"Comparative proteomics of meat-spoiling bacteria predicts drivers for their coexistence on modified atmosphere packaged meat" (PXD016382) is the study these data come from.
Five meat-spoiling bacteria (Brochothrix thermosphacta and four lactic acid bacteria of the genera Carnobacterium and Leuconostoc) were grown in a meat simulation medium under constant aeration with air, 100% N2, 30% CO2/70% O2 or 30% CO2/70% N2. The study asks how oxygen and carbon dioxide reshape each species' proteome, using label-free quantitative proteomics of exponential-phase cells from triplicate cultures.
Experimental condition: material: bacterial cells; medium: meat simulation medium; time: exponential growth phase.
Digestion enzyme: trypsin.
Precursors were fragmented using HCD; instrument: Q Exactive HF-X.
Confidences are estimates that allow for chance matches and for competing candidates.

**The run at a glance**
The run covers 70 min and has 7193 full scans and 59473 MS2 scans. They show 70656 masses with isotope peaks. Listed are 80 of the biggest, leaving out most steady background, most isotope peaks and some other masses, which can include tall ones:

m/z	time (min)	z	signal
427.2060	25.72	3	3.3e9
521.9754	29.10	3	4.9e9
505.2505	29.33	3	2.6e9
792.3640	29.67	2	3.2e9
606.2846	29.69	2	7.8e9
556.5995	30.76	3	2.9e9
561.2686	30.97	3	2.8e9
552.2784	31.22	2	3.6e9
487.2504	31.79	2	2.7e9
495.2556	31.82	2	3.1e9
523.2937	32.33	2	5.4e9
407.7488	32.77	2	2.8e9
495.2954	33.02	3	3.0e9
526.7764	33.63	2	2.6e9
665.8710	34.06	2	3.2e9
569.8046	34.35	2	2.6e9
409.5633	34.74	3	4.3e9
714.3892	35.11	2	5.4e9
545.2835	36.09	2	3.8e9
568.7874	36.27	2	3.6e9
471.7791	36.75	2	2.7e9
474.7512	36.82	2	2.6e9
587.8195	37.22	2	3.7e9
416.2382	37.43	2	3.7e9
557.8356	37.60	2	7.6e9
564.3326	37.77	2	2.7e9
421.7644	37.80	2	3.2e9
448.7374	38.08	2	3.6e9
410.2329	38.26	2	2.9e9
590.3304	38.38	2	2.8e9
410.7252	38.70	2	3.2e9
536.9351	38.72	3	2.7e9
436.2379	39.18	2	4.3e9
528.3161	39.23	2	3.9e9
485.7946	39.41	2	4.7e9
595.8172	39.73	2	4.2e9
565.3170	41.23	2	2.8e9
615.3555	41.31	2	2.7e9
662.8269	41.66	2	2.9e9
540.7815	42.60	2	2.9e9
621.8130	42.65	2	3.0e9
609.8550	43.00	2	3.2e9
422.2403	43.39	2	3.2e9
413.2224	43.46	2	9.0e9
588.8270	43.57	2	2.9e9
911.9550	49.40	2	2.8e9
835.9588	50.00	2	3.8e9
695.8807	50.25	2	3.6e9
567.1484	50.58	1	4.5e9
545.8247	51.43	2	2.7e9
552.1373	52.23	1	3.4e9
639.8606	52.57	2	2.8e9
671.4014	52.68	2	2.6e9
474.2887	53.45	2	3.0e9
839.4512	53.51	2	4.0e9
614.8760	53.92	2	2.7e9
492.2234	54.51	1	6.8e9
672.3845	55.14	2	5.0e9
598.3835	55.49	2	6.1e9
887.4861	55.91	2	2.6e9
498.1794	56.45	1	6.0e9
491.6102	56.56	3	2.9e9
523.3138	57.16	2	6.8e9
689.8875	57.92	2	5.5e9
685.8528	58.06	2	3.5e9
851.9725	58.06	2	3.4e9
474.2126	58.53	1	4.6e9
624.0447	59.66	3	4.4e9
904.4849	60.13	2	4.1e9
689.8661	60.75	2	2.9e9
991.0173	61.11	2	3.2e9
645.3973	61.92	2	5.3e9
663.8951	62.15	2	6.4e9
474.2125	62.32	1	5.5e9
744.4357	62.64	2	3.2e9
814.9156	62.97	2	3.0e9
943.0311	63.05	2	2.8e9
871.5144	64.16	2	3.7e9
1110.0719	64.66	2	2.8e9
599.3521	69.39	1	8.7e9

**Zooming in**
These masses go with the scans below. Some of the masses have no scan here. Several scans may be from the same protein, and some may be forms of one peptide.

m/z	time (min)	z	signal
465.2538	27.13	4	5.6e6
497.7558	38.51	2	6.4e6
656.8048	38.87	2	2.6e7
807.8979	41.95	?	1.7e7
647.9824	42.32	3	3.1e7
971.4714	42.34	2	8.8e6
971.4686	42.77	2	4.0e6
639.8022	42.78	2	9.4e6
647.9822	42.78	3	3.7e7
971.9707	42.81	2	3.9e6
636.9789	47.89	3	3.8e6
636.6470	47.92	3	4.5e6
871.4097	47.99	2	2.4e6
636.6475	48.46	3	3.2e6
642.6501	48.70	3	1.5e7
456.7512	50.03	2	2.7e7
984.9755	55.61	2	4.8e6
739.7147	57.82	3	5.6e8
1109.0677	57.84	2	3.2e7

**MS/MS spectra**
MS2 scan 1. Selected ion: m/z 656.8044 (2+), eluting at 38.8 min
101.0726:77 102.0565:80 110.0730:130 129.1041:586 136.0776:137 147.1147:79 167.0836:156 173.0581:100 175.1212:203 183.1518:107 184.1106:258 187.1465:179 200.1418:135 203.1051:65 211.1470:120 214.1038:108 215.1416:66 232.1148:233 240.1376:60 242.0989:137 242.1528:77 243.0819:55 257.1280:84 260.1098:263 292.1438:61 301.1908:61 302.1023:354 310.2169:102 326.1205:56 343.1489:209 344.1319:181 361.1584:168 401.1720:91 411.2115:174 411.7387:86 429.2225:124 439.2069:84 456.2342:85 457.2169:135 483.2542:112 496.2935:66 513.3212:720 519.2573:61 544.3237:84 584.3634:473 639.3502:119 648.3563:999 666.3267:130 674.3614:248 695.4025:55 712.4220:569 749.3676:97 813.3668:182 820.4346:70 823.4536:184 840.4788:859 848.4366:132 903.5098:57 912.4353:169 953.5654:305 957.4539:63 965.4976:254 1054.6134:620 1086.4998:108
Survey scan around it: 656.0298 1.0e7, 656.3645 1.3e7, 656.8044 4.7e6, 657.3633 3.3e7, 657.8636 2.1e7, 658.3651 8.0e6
What each peak is: 102.06 [imm E], 173.06 [b2], 175.12 [y1], 302.10 [b3], 401.17 [b4], 519.26 [y4], 666.33 [y5], 749.37 [y6-CH4SO], 813.37 [y6], 848.44 [y7-CH4SO], 912.44 [y7]
Peptide candidates:
#1 DGEVVM(+15.99)FENTR [strong, 90%]
Protein: Phosphoglycerate kinase (pgk, A0A5F0N648)

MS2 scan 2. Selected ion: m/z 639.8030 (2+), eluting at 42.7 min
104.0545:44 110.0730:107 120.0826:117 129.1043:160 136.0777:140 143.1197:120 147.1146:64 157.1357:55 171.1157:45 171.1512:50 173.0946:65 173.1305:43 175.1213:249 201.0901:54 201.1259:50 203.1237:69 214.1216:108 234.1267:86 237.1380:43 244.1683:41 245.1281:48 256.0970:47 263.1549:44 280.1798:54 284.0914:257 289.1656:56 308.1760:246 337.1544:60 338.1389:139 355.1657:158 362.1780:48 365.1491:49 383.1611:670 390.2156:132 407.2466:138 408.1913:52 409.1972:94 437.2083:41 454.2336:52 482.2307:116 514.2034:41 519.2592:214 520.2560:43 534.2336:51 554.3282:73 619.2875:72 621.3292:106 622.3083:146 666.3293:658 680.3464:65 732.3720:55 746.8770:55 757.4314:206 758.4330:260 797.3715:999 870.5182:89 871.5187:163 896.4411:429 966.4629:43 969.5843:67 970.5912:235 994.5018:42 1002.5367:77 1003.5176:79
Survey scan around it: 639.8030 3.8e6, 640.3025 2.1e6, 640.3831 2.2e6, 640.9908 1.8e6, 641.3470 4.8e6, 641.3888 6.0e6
Against scan 1, the neutral mass is about 34.00 Da lighter. Recurring here: scan 1's y1, y4 and y5.
What each peak is: 104.05 [imm M], 120.08 [imm F], 175.12 [y1], 256.10 [a3], 284.09 [b3], 355.17 [a4], 365.15 [b4-H2O], 383.16 [b4], 390.22 [y3], 454.23 [a5], 482.23 [b5], 519.26 [y4], 666.33 [y5], 797.37 [y6], 896.44 [y7]
Peptide candidates:
#1 D(-18.01)GEVVMFENTR [weak, 60%]
#2 DGE(-18.01)VVMFENTR [very weak, 30%]
These differ only in where the modification sits.
Protein: Phosphoglycerate kinase (pgk, A0A5F0N648)

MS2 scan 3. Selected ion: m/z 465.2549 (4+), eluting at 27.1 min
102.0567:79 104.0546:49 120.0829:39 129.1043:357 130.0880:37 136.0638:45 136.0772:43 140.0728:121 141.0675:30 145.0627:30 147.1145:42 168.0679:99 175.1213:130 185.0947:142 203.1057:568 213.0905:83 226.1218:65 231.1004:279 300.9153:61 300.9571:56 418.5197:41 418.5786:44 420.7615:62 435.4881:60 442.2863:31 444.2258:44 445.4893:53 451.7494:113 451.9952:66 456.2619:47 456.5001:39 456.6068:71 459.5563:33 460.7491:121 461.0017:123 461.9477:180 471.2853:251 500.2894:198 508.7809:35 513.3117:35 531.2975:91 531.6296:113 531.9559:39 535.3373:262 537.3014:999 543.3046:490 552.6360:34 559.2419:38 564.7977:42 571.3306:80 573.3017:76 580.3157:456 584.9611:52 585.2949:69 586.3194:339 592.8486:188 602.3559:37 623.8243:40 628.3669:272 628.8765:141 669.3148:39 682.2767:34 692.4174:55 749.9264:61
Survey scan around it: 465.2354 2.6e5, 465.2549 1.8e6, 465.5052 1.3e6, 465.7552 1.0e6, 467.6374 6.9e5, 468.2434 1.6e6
What each peak is: 102.06 [imm E], 175.12 [y1], 203.11 [a2], 213.09 [b2-H2O], 231.10 [b2], 420.76 [y7^2], 456.26 [y4-H2O], 460.75 [prec-H2O^4], 461.00 [prec-NH3^4], 461.95 [y12^3], 471.29 [y8^2], 500.29 [y13^3], 535.34 [y9^2], 543.30 [y14^3], 571.33 [y5], 586.32 [y15^3], 592.85 [y10^2], 628.37 [y11^2], 692.42 [y12^2], 749.93 [y13^2]
Peptide candidates:
#1 TEEDKADKTLRPVAER [very strong, 99%]
Protein: Phosphoglycerate kinase (pgk, A0A5F0N648)

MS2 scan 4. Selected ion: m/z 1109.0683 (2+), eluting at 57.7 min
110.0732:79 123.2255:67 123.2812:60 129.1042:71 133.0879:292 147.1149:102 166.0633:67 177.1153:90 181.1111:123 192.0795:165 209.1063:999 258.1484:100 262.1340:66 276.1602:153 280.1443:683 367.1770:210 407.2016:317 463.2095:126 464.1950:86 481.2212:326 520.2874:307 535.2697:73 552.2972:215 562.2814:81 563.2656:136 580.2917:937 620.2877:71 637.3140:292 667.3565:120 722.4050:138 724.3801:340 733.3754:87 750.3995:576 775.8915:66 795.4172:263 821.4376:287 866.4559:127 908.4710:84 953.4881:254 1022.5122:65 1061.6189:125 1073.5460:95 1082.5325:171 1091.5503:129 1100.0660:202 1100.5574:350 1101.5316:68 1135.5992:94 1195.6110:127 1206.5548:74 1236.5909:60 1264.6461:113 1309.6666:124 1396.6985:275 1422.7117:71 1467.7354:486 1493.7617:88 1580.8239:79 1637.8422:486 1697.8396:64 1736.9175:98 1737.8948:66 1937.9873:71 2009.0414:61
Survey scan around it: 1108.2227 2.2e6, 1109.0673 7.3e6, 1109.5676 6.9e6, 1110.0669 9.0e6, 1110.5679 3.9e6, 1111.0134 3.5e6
What each peak is: 110.07 [imm H], 129.10 [y1-H2O], 147.11 [y1], 181.11 [a2], 209.11 [b2], 258.15 [y2-H2O], 262.13 [b3-H2O], 276.16 [y2], 280.14 [b3], 367.18 [b4], 407.20 [y3], 463.21 [b5-H2O], 464.20 [b5-NH3], 481.22 [b5], 520.29 [y4], 552.30 [a6], 562.28 [b6-H2O], 563.27 [b6-NH3], 580.29 [b6], 620.29 [b7-NH3], 637.31 [b7], 667.36 [y5], 722.41 [a8], 724.38 [y6], 733.38 [b8-NH3], 750.40 [b8], 775.89 [b17^2], 795.42 [y7], 821.44 [b9], 866.46 [y8], 908.47 [b10], 953.49 [y9], 1022.51 [b11], 1073.55 [y21^2], 1082.53 [y10], 1100.07 [prec-H2O^2], 1100.56 [prec-NH3^2], 1135.60 [b12], 1195.61 [y11], 1264.65 [b13], 1309.67 [y12], 1396.70 [y13], 1422.71 [b15], 1467.74 [y14], 1493.76 [b16], 1580.82 [y15], 1637.84 [y16], 1697.84 [b18], 1736.92 [y17], 1937.99 [y19], 2009.04 [y20]
Peptide candidates:
#1 AHASNVGIASNLESAAGFLMEK [very strong, 99%]
Protein: Phosphoglycerate kinase (pgk, A0A5F0N648)

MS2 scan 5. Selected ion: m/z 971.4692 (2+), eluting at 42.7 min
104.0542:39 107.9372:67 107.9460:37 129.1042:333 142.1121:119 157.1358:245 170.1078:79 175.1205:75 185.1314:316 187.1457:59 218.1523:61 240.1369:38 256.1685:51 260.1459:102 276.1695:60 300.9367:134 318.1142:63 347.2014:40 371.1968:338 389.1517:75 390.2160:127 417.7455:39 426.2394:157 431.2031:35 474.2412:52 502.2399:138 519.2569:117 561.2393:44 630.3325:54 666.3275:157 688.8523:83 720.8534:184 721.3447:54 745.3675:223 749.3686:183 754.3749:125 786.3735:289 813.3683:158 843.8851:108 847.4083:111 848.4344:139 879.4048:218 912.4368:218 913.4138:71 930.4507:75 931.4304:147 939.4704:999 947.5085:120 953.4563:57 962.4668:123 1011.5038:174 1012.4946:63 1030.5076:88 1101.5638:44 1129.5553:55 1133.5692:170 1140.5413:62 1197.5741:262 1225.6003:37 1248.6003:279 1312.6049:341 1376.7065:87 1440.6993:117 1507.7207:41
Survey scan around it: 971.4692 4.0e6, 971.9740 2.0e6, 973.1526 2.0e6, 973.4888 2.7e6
Compared with scan 1, this peptide measures about 629.33 Da heavier. Recurring here: that scan's y1, y4, y5, y6 and y7. Moved by the same mass: scan 1's b3 to 931.43 (b9 here), b4 to 1030.51 (b10 here).
What each peak is: 104.05 [imm M], 157.14 [a2], 175.12 [y1], 185.13 [b2], 256.17 [b3], 260.15 [int. MK], 276.17 [y2], 318.11 [int. ADM], 371.20 [b4], 390.22 [y3], 431.20 [int. IADM], 474.24 [a5], 502.24 [b5], 519.26 [y4], 630.33 [b6], 666.33 [y5], 688.85 [y12-CH4SO^2], 720.85 [y12^2], 745.37 [b7], 749.37 [y6-CH4SO], 754.37 [y13-CH4SO^2], 786.37 [y13^2], 813.37 [y6], 843.89 [y14^2], 847.41 [y15-CH4SO^2], 848.43 [y7-CH4SO], 879.40 [y15^2], 912.44 [y7], 913.41 [b9-H2O], 931.43 [b9], 939.47 [prec-CH4SO^2], 947.51 [y8-CH4SO], 962.47 [prec-H2O^2], 1011.50 [y8], 1012.49 [b10-H2O], 1030.51 [b10], 1129.56 [b11], 1133.57 [y10-CH4SO], 1140.54 [y9], 1197.57 [y10], 1248.60 [y11-CH4SO], 1312.60 [y11], 1376.71 [y12-CH4SO], 1440.70 [y12]
Peptide candidates:
#1 AIADMKDGEVVM(+15.99)FENTR [very strong, 99%]
Protein: Phosphoglycerate kinase (pgk, A0A5F0N648)

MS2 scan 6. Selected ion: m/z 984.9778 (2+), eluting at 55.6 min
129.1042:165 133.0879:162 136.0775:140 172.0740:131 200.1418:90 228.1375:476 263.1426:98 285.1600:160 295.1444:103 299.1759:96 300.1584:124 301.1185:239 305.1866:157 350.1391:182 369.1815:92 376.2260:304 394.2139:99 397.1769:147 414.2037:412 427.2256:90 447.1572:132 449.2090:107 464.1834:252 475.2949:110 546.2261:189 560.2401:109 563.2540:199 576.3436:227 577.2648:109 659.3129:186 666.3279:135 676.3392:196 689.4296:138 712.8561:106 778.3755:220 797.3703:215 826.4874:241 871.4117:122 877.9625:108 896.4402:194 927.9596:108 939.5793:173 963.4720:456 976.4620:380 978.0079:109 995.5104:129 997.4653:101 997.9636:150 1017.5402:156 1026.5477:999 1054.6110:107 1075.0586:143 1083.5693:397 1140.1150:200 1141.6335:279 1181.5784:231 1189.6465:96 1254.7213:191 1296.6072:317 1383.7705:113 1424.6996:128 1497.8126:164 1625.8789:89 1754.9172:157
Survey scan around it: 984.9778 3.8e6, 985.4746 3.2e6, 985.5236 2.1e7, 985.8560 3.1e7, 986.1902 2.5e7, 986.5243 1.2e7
What each peak is: 200.14 [a2], 228.14 [b2], 299.18 [b3], 300.16 [int. IAD], 414.20 [b4], 666.33 [y5], 712.86 [y12^2], 778.38 [y13^2], 797.37 [y6], 871.41 [y15^2], 896.44 [y7], 927.96 [y16^2], 976.46 [prec-NH3^2], 995.51 [y8], 1181.58 [y10], 1296.61 [y11], 1424.70 [y12]
Peptide candidates:
#1 (+43.01)-AIADMKDGEVVMFENTR [strong, 85%]
Protein: Phosphoglycerate kinase (pgk, A0A5F0N648)

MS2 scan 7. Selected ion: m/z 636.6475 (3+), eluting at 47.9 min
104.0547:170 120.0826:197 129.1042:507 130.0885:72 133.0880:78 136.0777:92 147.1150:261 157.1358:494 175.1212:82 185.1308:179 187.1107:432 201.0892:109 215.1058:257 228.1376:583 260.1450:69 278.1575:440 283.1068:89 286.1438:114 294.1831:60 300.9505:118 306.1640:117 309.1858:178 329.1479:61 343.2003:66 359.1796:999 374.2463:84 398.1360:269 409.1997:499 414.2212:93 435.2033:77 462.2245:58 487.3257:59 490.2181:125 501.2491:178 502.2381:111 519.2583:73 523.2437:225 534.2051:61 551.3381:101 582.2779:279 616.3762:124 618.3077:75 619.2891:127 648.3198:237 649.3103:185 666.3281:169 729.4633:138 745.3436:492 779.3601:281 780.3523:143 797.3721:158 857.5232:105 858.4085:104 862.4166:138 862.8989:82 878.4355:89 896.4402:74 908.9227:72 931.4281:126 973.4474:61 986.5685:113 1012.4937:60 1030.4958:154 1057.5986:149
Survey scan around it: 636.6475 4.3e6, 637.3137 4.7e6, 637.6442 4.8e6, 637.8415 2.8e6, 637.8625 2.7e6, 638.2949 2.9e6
What each peak is: nothing assigned
Peptide candidates: unknown

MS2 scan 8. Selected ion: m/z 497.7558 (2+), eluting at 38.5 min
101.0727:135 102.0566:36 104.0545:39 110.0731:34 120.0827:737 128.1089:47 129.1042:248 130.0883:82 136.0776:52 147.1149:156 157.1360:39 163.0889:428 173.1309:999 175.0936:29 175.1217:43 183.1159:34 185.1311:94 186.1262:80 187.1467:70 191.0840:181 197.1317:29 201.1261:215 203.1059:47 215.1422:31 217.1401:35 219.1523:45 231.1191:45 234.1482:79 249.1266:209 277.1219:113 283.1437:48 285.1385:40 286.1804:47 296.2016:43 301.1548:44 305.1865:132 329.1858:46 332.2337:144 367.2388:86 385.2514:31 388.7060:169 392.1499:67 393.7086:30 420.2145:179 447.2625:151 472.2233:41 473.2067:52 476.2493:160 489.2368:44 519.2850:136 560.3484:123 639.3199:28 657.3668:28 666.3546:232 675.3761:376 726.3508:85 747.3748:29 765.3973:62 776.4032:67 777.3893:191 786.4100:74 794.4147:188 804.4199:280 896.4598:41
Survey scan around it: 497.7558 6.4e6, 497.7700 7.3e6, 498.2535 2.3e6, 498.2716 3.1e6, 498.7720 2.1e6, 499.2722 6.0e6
What each peak is: 102.06 [imm E], 120.08 [imm F], 129.10 [y1-H2O], 130.09 [y1-NH3], 147.11 [y1], 163.09 [a1], 191.08 [b1], 301.15 [int. DGK], 329.19 [y6-H2O^2], 332.23 [y3], 393.71 [y7-H2O^2], 447.26 [y4], 489.24 [prec-NH3^2], 560.35 [y5], 657.37 [y6-H2O], 675.38 [y6], 786.41 [y7-H2O], 804.42 [y7]
Peptide candidates:
#1 (+43.01)-FEDIDGKK [strong, 85%]
Protein: Phosphoglycerate kinase (pgk, A0A5F0N648)

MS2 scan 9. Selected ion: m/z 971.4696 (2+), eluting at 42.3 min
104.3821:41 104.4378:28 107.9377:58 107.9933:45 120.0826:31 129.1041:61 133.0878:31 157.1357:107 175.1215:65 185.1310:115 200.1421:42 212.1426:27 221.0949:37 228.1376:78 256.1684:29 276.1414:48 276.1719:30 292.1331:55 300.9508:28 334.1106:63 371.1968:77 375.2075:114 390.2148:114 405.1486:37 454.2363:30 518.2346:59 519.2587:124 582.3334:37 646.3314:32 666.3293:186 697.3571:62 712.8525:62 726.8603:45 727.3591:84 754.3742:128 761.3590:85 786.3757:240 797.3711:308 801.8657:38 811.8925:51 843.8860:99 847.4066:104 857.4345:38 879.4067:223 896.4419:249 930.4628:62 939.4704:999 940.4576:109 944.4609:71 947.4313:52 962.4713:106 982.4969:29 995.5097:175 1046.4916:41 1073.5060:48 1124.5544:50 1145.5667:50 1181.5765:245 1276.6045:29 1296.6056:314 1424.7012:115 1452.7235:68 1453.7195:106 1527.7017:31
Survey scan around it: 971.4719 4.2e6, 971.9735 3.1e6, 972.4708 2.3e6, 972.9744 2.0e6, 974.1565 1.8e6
The same precursor as scan 5 and at about the same time. A modification may sit on another residue here, which would move the fragments between the two sites. Recurring here: that scan's y1, y2, y3, y4, y5, y13^2, y14^2 and y15^2.
What each peak is: 120.08 [imm F], 157.14 [a2], 175.12 [y1], 185.13 [b2], 256.17 [b3], 276.14 [int. M(+15.99)K], 276.17 [y2], 334.11 [int. ADM(+15.99)], 371.20 [b4], 390.21 [y3], 454.24 [b5-CH4SO], 518.23 [b5], 519.26 [y4], 582.33 [b6-CH4SO], 646.33 [b6], 666.33 [y5], 697.36 [b7-CH4SO], 712.85 [y12^2], 754.37 [y13-CH4SO^2], 761.36 [b7], 786.38 [y13^2], 797.37 [y6], 811.89 [y14-CH4SO^2], 843.89 [y14^2], 847.41 [y15-CH4SO^2], 879.41 [y15^2], 896.44 [y7], 939.47 [prec-CH4SO^2], 947.43 [b9], 962.47 [prec-H2O^2], 982.50 [b10-CH4SO], 995.51 [y8], 1046.49 [b10], 1124.55 [y9], 1145.57 [b11], 1181.58 [y10], 1276.60 [b12], 1296.61 [y11], 1424.70 [y12]
Peptide candidates:
#1 AIADM(+15.99)KDGEVVMFENTR [very strong, 99%]
Protein: Phosphoglycerate kinase (pgk, A0A5F0N648)

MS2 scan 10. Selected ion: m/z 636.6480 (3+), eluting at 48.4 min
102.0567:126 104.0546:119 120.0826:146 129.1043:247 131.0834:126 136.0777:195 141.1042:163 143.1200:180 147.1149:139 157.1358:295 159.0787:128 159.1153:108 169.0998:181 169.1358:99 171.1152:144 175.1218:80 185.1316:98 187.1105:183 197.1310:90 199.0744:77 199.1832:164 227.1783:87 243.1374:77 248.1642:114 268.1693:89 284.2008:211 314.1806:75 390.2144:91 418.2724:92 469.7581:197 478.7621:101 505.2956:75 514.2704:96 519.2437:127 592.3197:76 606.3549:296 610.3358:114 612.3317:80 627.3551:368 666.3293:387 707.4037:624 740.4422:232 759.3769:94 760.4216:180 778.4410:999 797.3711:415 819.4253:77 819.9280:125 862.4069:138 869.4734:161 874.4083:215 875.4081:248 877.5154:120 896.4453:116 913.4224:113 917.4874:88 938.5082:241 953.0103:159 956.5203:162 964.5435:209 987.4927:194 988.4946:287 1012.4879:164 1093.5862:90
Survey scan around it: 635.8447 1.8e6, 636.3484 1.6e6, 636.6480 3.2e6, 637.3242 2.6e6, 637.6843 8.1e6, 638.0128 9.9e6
What each peak is: 102.06 [imm E], 104.05 [imm M], 120.08 [imm F], 157.14 [a2], 175.12 [y1], 185.13 [b2], 390.21 [y3], 612.33 [b6], 666.33 [y5], 797.37 [y6], 862.41 [y15^2], 896.45 [y7], 913.42 [b9], 1012.49 [b10]
Peptide candidates:
#1 AIAD(-18.01)MKDGEVVMFENTR [weak, 45%]
#2 AIADMKD(-18.01)GEVVMFENTR [very weak, 30%]
#3 AIADMKDGE(-18.01)VVMFENTR [very weak, 15%]
These differ only in where the modification sits.
Protein: Phosphoglycerate kinase (pgk, A0A5F0N648)

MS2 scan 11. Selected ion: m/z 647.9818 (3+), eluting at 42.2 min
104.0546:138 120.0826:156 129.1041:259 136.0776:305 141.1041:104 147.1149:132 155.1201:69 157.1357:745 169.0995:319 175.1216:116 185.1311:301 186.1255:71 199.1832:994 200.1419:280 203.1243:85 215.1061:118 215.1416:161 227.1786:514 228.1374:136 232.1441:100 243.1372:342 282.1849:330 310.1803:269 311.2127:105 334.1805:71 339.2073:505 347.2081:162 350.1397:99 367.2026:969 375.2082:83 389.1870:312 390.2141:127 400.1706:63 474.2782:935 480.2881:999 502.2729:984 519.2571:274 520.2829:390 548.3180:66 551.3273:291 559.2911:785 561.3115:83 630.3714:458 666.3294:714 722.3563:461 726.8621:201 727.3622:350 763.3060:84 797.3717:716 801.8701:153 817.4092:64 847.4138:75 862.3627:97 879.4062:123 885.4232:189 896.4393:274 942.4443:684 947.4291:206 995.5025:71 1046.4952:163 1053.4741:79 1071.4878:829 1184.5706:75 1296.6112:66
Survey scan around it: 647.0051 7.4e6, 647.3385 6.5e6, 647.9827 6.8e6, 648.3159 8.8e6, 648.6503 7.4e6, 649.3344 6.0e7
The same neutral mass as scan 5, in a different charge state. A modification may sit on another residue here, which would move the fragments between the two sites. Shared peaks include scan 5's b2, y1, y3, y4, y5 and y15^2.
What each peak is: 104.05 [imm M], 120.08 [imm F], 157.14 [a2], 175.12 [y1], 185.13 [b2], 390.21 [y3], 519.26 [y4], 666.33 [y5], 797.37 [y6], 879.41 [y15^2], 896.44 [y7], 947.43 [b9], 995.50 [y8], 1046.50 [b10], 1296.61 [y11]
Peptide candidates:
#1 AIADM(+15.99)KDGEVVMFENTR [very strong, 99%]
Protein: Phosphoglycerate kinase (pgk, A0A5F0N648)

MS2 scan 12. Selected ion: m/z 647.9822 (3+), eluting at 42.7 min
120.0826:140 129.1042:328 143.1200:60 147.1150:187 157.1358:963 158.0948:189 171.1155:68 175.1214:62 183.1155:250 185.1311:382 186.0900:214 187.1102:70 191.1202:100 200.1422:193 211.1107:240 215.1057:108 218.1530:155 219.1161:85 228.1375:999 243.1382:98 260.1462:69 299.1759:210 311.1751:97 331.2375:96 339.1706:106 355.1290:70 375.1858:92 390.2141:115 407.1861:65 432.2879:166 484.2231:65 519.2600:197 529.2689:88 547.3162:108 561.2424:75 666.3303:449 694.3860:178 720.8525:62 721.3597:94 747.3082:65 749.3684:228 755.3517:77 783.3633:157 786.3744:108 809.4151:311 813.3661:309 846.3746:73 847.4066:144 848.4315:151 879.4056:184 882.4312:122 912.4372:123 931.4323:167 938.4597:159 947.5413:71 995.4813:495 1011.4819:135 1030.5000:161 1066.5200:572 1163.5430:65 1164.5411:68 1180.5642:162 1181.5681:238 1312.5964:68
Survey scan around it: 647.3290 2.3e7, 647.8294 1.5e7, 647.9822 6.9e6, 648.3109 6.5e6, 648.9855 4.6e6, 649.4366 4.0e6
The same neutral mass as scan 9, in a different charge state and at about the same time. A modification may sit on another residue here, which would move the fragments between the two sites. Recurring here: scan 9's b2, y1, y3, y4, y5, y13^2 and y15^2.
What each peak is: 120.08 [imm F], 157.14 [a2], 158.09 [y1-NH3], 175.12 [y1], 185.13 [b2], 375.19 [y6-CH4SO^2], 390.21 [y3], 407.19 [y6^2], 519.26 [y4], 666.33 [y5], 720.85 [y12^2], 721.36 [y12^2 iso1], 749.37 [y6-CH4SO], 786.37 [y13^2], 813.37 [y6], 847.41 [y15-CH4SO^2], 848.43 [y7-CH4SO], 879.41 [y15^2], 912.44 [y7], 931.43 [b9], 1030.50 [b10], 1312.60 [y11]
Peptide candidates:
#1 AIADMKDGEVVM(+15.99)FENTR [very strong, 99%]
Protein: Phosphoglycerate kinase (pgk, A0A5F0N648)

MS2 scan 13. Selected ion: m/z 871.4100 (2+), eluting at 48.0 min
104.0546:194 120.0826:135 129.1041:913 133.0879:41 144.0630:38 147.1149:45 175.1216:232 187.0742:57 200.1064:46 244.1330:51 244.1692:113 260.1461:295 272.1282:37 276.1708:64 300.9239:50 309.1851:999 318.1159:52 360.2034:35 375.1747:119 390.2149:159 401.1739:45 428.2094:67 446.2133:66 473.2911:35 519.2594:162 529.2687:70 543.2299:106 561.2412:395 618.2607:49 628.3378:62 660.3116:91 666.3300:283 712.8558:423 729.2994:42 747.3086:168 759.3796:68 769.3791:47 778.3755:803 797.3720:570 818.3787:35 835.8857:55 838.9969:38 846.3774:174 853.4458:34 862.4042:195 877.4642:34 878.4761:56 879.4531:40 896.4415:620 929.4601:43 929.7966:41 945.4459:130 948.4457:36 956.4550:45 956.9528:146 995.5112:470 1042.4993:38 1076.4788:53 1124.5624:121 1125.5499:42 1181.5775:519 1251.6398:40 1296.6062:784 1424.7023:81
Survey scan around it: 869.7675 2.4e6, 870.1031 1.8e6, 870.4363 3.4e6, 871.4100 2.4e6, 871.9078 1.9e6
Relative to scan 11, the neutral mass is about 200.12 Da lighter. The peaks in common include scan 11's y1, y3, y4, y5, y6, y7, y8 and y11. Moved by the same mass: scan 11's b9 to 747.31 (b7 here), b10 to 846.38 (b8 here).
What each peak is: 104.05 [imm M], 120.08 [imm F], 175.12 [y1], 187.07 [b2], 244.13 [int. KD], 260.15 [int. MK], 276.17 [y2], 318.12 [b3], 375.17 [int. DMK], 390.21 [y3], 401.17 [int. DGEV], 446.21 [b4], 519.26 [y4], 543.23 [b5-H2O], 561.24 [b5], 618.26 [b6], 666.33 [y5], 712.86 [y12^2], 729.30 [b7-H2O], 747.31 [b7], 778.38 [y13^2], 797.37 [y6], 818.38 [a8], 835.89 [y14^2], 846.38 [b8], 862.40 [prec-H2O^2], 896.44 [y7], 945.45 [b9], 995.51 [y8], 1124.56 [y9], 1181.58 [y10], 1296.61 [y11], 1424.70 [y12]
Peptide candidates:
#1 ADMKDGEVVMFENTR [very strong, 99%]
Protein: Phosphoglycerate kinase (pgk, A0A5F0N648)

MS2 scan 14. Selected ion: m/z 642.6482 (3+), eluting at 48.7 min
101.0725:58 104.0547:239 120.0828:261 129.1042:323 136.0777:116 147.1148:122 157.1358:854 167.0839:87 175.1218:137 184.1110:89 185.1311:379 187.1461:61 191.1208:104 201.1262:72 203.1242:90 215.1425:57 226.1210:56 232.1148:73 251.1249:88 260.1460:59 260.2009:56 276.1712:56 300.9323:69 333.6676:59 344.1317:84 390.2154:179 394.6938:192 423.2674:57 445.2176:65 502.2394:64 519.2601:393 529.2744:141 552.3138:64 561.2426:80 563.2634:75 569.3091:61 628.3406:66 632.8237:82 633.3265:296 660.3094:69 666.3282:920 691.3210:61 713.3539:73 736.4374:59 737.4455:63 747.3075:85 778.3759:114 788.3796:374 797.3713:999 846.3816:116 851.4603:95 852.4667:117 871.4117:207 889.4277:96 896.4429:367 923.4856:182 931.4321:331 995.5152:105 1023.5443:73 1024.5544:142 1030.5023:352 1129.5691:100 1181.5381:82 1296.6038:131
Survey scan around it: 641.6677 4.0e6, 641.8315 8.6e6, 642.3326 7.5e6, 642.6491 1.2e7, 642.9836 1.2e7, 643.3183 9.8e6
Relative to scan 11, the neutral mass is about 16.00 Da lighter. The peaks in common include that scan's y1, y3, y4, y5, y6, y7, y8 and y11. Shifted by that mass, divided by the ion's charge: that scan's b9 to 931.43, b10 to 1030.50, y15^2 to 871.41.
What each peak is: 104.05 [imm M], 120.08 [imm F], 157.14 [a2], 175.12 [y1], 185.13 [b2], 251.12 [y4-H2O^2], 260.15 [int. MK], 276.17 [y2], 333.67 [y5^2], 390.22 [y3], 502.24 [b5], 519.26 [y4], 666.33 [y5], 778.38 [y13^2], 797.37 [y6], 871.41 [y15^2], 896.44 [y7], 931.43 [b9], 995.52 [y8], 1030.50 [b10], 1129.57 [b11], 1296.60 [y11]
Peptide candidates:
#1 AIADMKDGEVVMFENTR [very strong, 99%]
Protein: Phosphoglycerate kinase (pgk, A0A5F0N648)

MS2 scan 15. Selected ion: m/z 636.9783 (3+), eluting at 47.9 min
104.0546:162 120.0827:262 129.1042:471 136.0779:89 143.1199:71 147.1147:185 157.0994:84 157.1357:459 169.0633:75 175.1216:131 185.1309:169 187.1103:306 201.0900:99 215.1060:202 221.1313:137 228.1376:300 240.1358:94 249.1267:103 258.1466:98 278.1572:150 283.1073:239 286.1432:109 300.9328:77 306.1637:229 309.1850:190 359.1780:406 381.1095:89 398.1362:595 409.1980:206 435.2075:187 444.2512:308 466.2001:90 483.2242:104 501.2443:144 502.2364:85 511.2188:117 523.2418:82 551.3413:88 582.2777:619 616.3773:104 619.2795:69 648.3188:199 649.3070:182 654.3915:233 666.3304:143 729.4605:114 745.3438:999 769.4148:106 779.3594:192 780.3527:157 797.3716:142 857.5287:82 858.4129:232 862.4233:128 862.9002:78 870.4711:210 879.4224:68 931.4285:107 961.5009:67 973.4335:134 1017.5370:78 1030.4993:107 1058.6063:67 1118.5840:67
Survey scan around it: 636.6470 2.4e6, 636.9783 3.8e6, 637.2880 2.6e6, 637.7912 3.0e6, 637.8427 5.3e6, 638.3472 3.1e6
What each peak is: nothing assigned
Peptide candidates: not identified

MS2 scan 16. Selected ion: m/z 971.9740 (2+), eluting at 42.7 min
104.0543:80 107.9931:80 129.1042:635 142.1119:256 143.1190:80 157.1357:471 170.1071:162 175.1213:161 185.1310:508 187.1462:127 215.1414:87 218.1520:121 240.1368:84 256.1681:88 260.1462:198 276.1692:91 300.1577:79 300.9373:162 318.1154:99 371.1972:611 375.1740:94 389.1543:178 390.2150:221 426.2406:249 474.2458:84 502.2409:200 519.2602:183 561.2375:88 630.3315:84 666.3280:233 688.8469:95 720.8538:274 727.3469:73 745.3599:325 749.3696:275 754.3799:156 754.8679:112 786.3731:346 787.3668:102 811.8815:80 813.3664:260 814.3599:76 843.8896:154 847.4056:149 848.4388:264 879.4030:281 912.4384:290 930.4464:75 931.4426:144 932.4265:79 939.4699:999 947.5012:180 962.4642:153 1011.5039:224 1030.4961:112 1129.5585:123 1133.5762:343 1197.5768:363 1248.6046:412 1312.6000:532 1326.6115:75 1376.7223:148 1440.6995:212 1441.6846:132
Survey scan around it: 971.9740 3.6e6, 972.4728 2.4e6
What each peak is: 104.05 [imm M], 157.14 [a2], 175.12 [y1], 185.13 [b2], 256.17 [b3], 260.15 [int. MK], 276.17 [y2], 300.16 [int. IAD], 318.12 [int. ADM], 371.20 [b4], 375.17 [int. DMK], 390.22 [y3], 474.25 [a5], 502.24 [b5], 519.26 [y4], 630.33 [b6], 666.33 [y5], 720.85 [y12^2], 727.35 [b7-H2O], 745.36 [b7], 749.37 [y6-CH4SO], 786.37 [y13^2], 813.37 [y6], 843.89 [y14^2], 847.41 [y15-CH4SO^2], 848.44 [y7-CH4SO], 879.40 [y15^2], 912.44 [y7], 931.44 [b9], 939.47 [prec-CH4SO^2], 947.50 [y8-CH4SO], 962.46 [prec-H2O^2], 1011.50 [y8], 1030.50 [b10], 1129.56 [b11], 1133.58 [y10-CH4SO], 1197.58 [y10], 1248.60 [y11-CH4SO], 1312.60 [y11], 1440.70 [y12]
Peptide candidates:
#1 AIADMKDGEVVM(+15.99)FENTR selected as M+1 [very strong, 99%]
Protein: Phosphoglycerate kinase (pgk, A0A5F0N648)

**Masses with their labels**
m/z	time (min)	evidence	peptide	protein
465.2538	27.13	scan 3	TEEDKADKTLRPVAER	pgk
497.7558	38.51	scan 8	(+43.01)-FEDIDGKK	pgk
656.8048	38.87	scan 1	DGEVVM(+15.99)FENTR	pgk
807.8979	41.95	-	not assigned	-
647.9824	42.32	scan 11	AIADM(+15.99)KDGEVVMFENTR	pgk
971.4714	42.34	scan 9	AIADM(+15.99)KDGEVVMFENTR	pgk
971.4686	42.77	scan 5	AIADMKDGEVVM(+15.99)FENTR	pgk
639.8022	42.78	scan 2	D(-18.01)GEVVMFENTR (site uncertain)	pgk
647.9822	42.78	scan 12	AIADMKDGEVVM(+15.99)FENTR	pgk
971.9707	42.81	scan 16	AIADMKDGEVVM(+15.99)FENTR selected as M+1	pgk
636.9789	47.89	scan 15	not assigned	-
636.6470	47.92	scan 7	not assigned	-
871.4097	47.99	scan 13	ADMKDGEVVMFENTR	pgk
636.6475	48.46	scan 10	AIAD(-18.01)MKDGEVVMFENTR (site uncertain)	pgk
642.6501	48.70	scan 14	AIADMKDGEVVMFENTR	pgk
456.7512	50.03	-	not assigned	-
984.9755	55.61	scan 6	(+43.01)-AIADMKDGEVVMFENTR	pgk
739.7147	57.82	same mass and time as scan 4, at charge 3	AHASNVGIASNLESAAGFLMEK	pgk
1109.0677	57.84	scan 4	AHASNVGIASNLESAAGFLMEK	pgk

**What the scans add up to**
- Scans 1, 2, 3, 4, 5, 6, 8, 9, 10, 11, 12, 13, 14 and 16: 6 peptides of Phosphoglycerate kinase (pgk, A0A5F0N648). These scans cover residues 65-80, 103-127 and 157-178 of its 394 residues.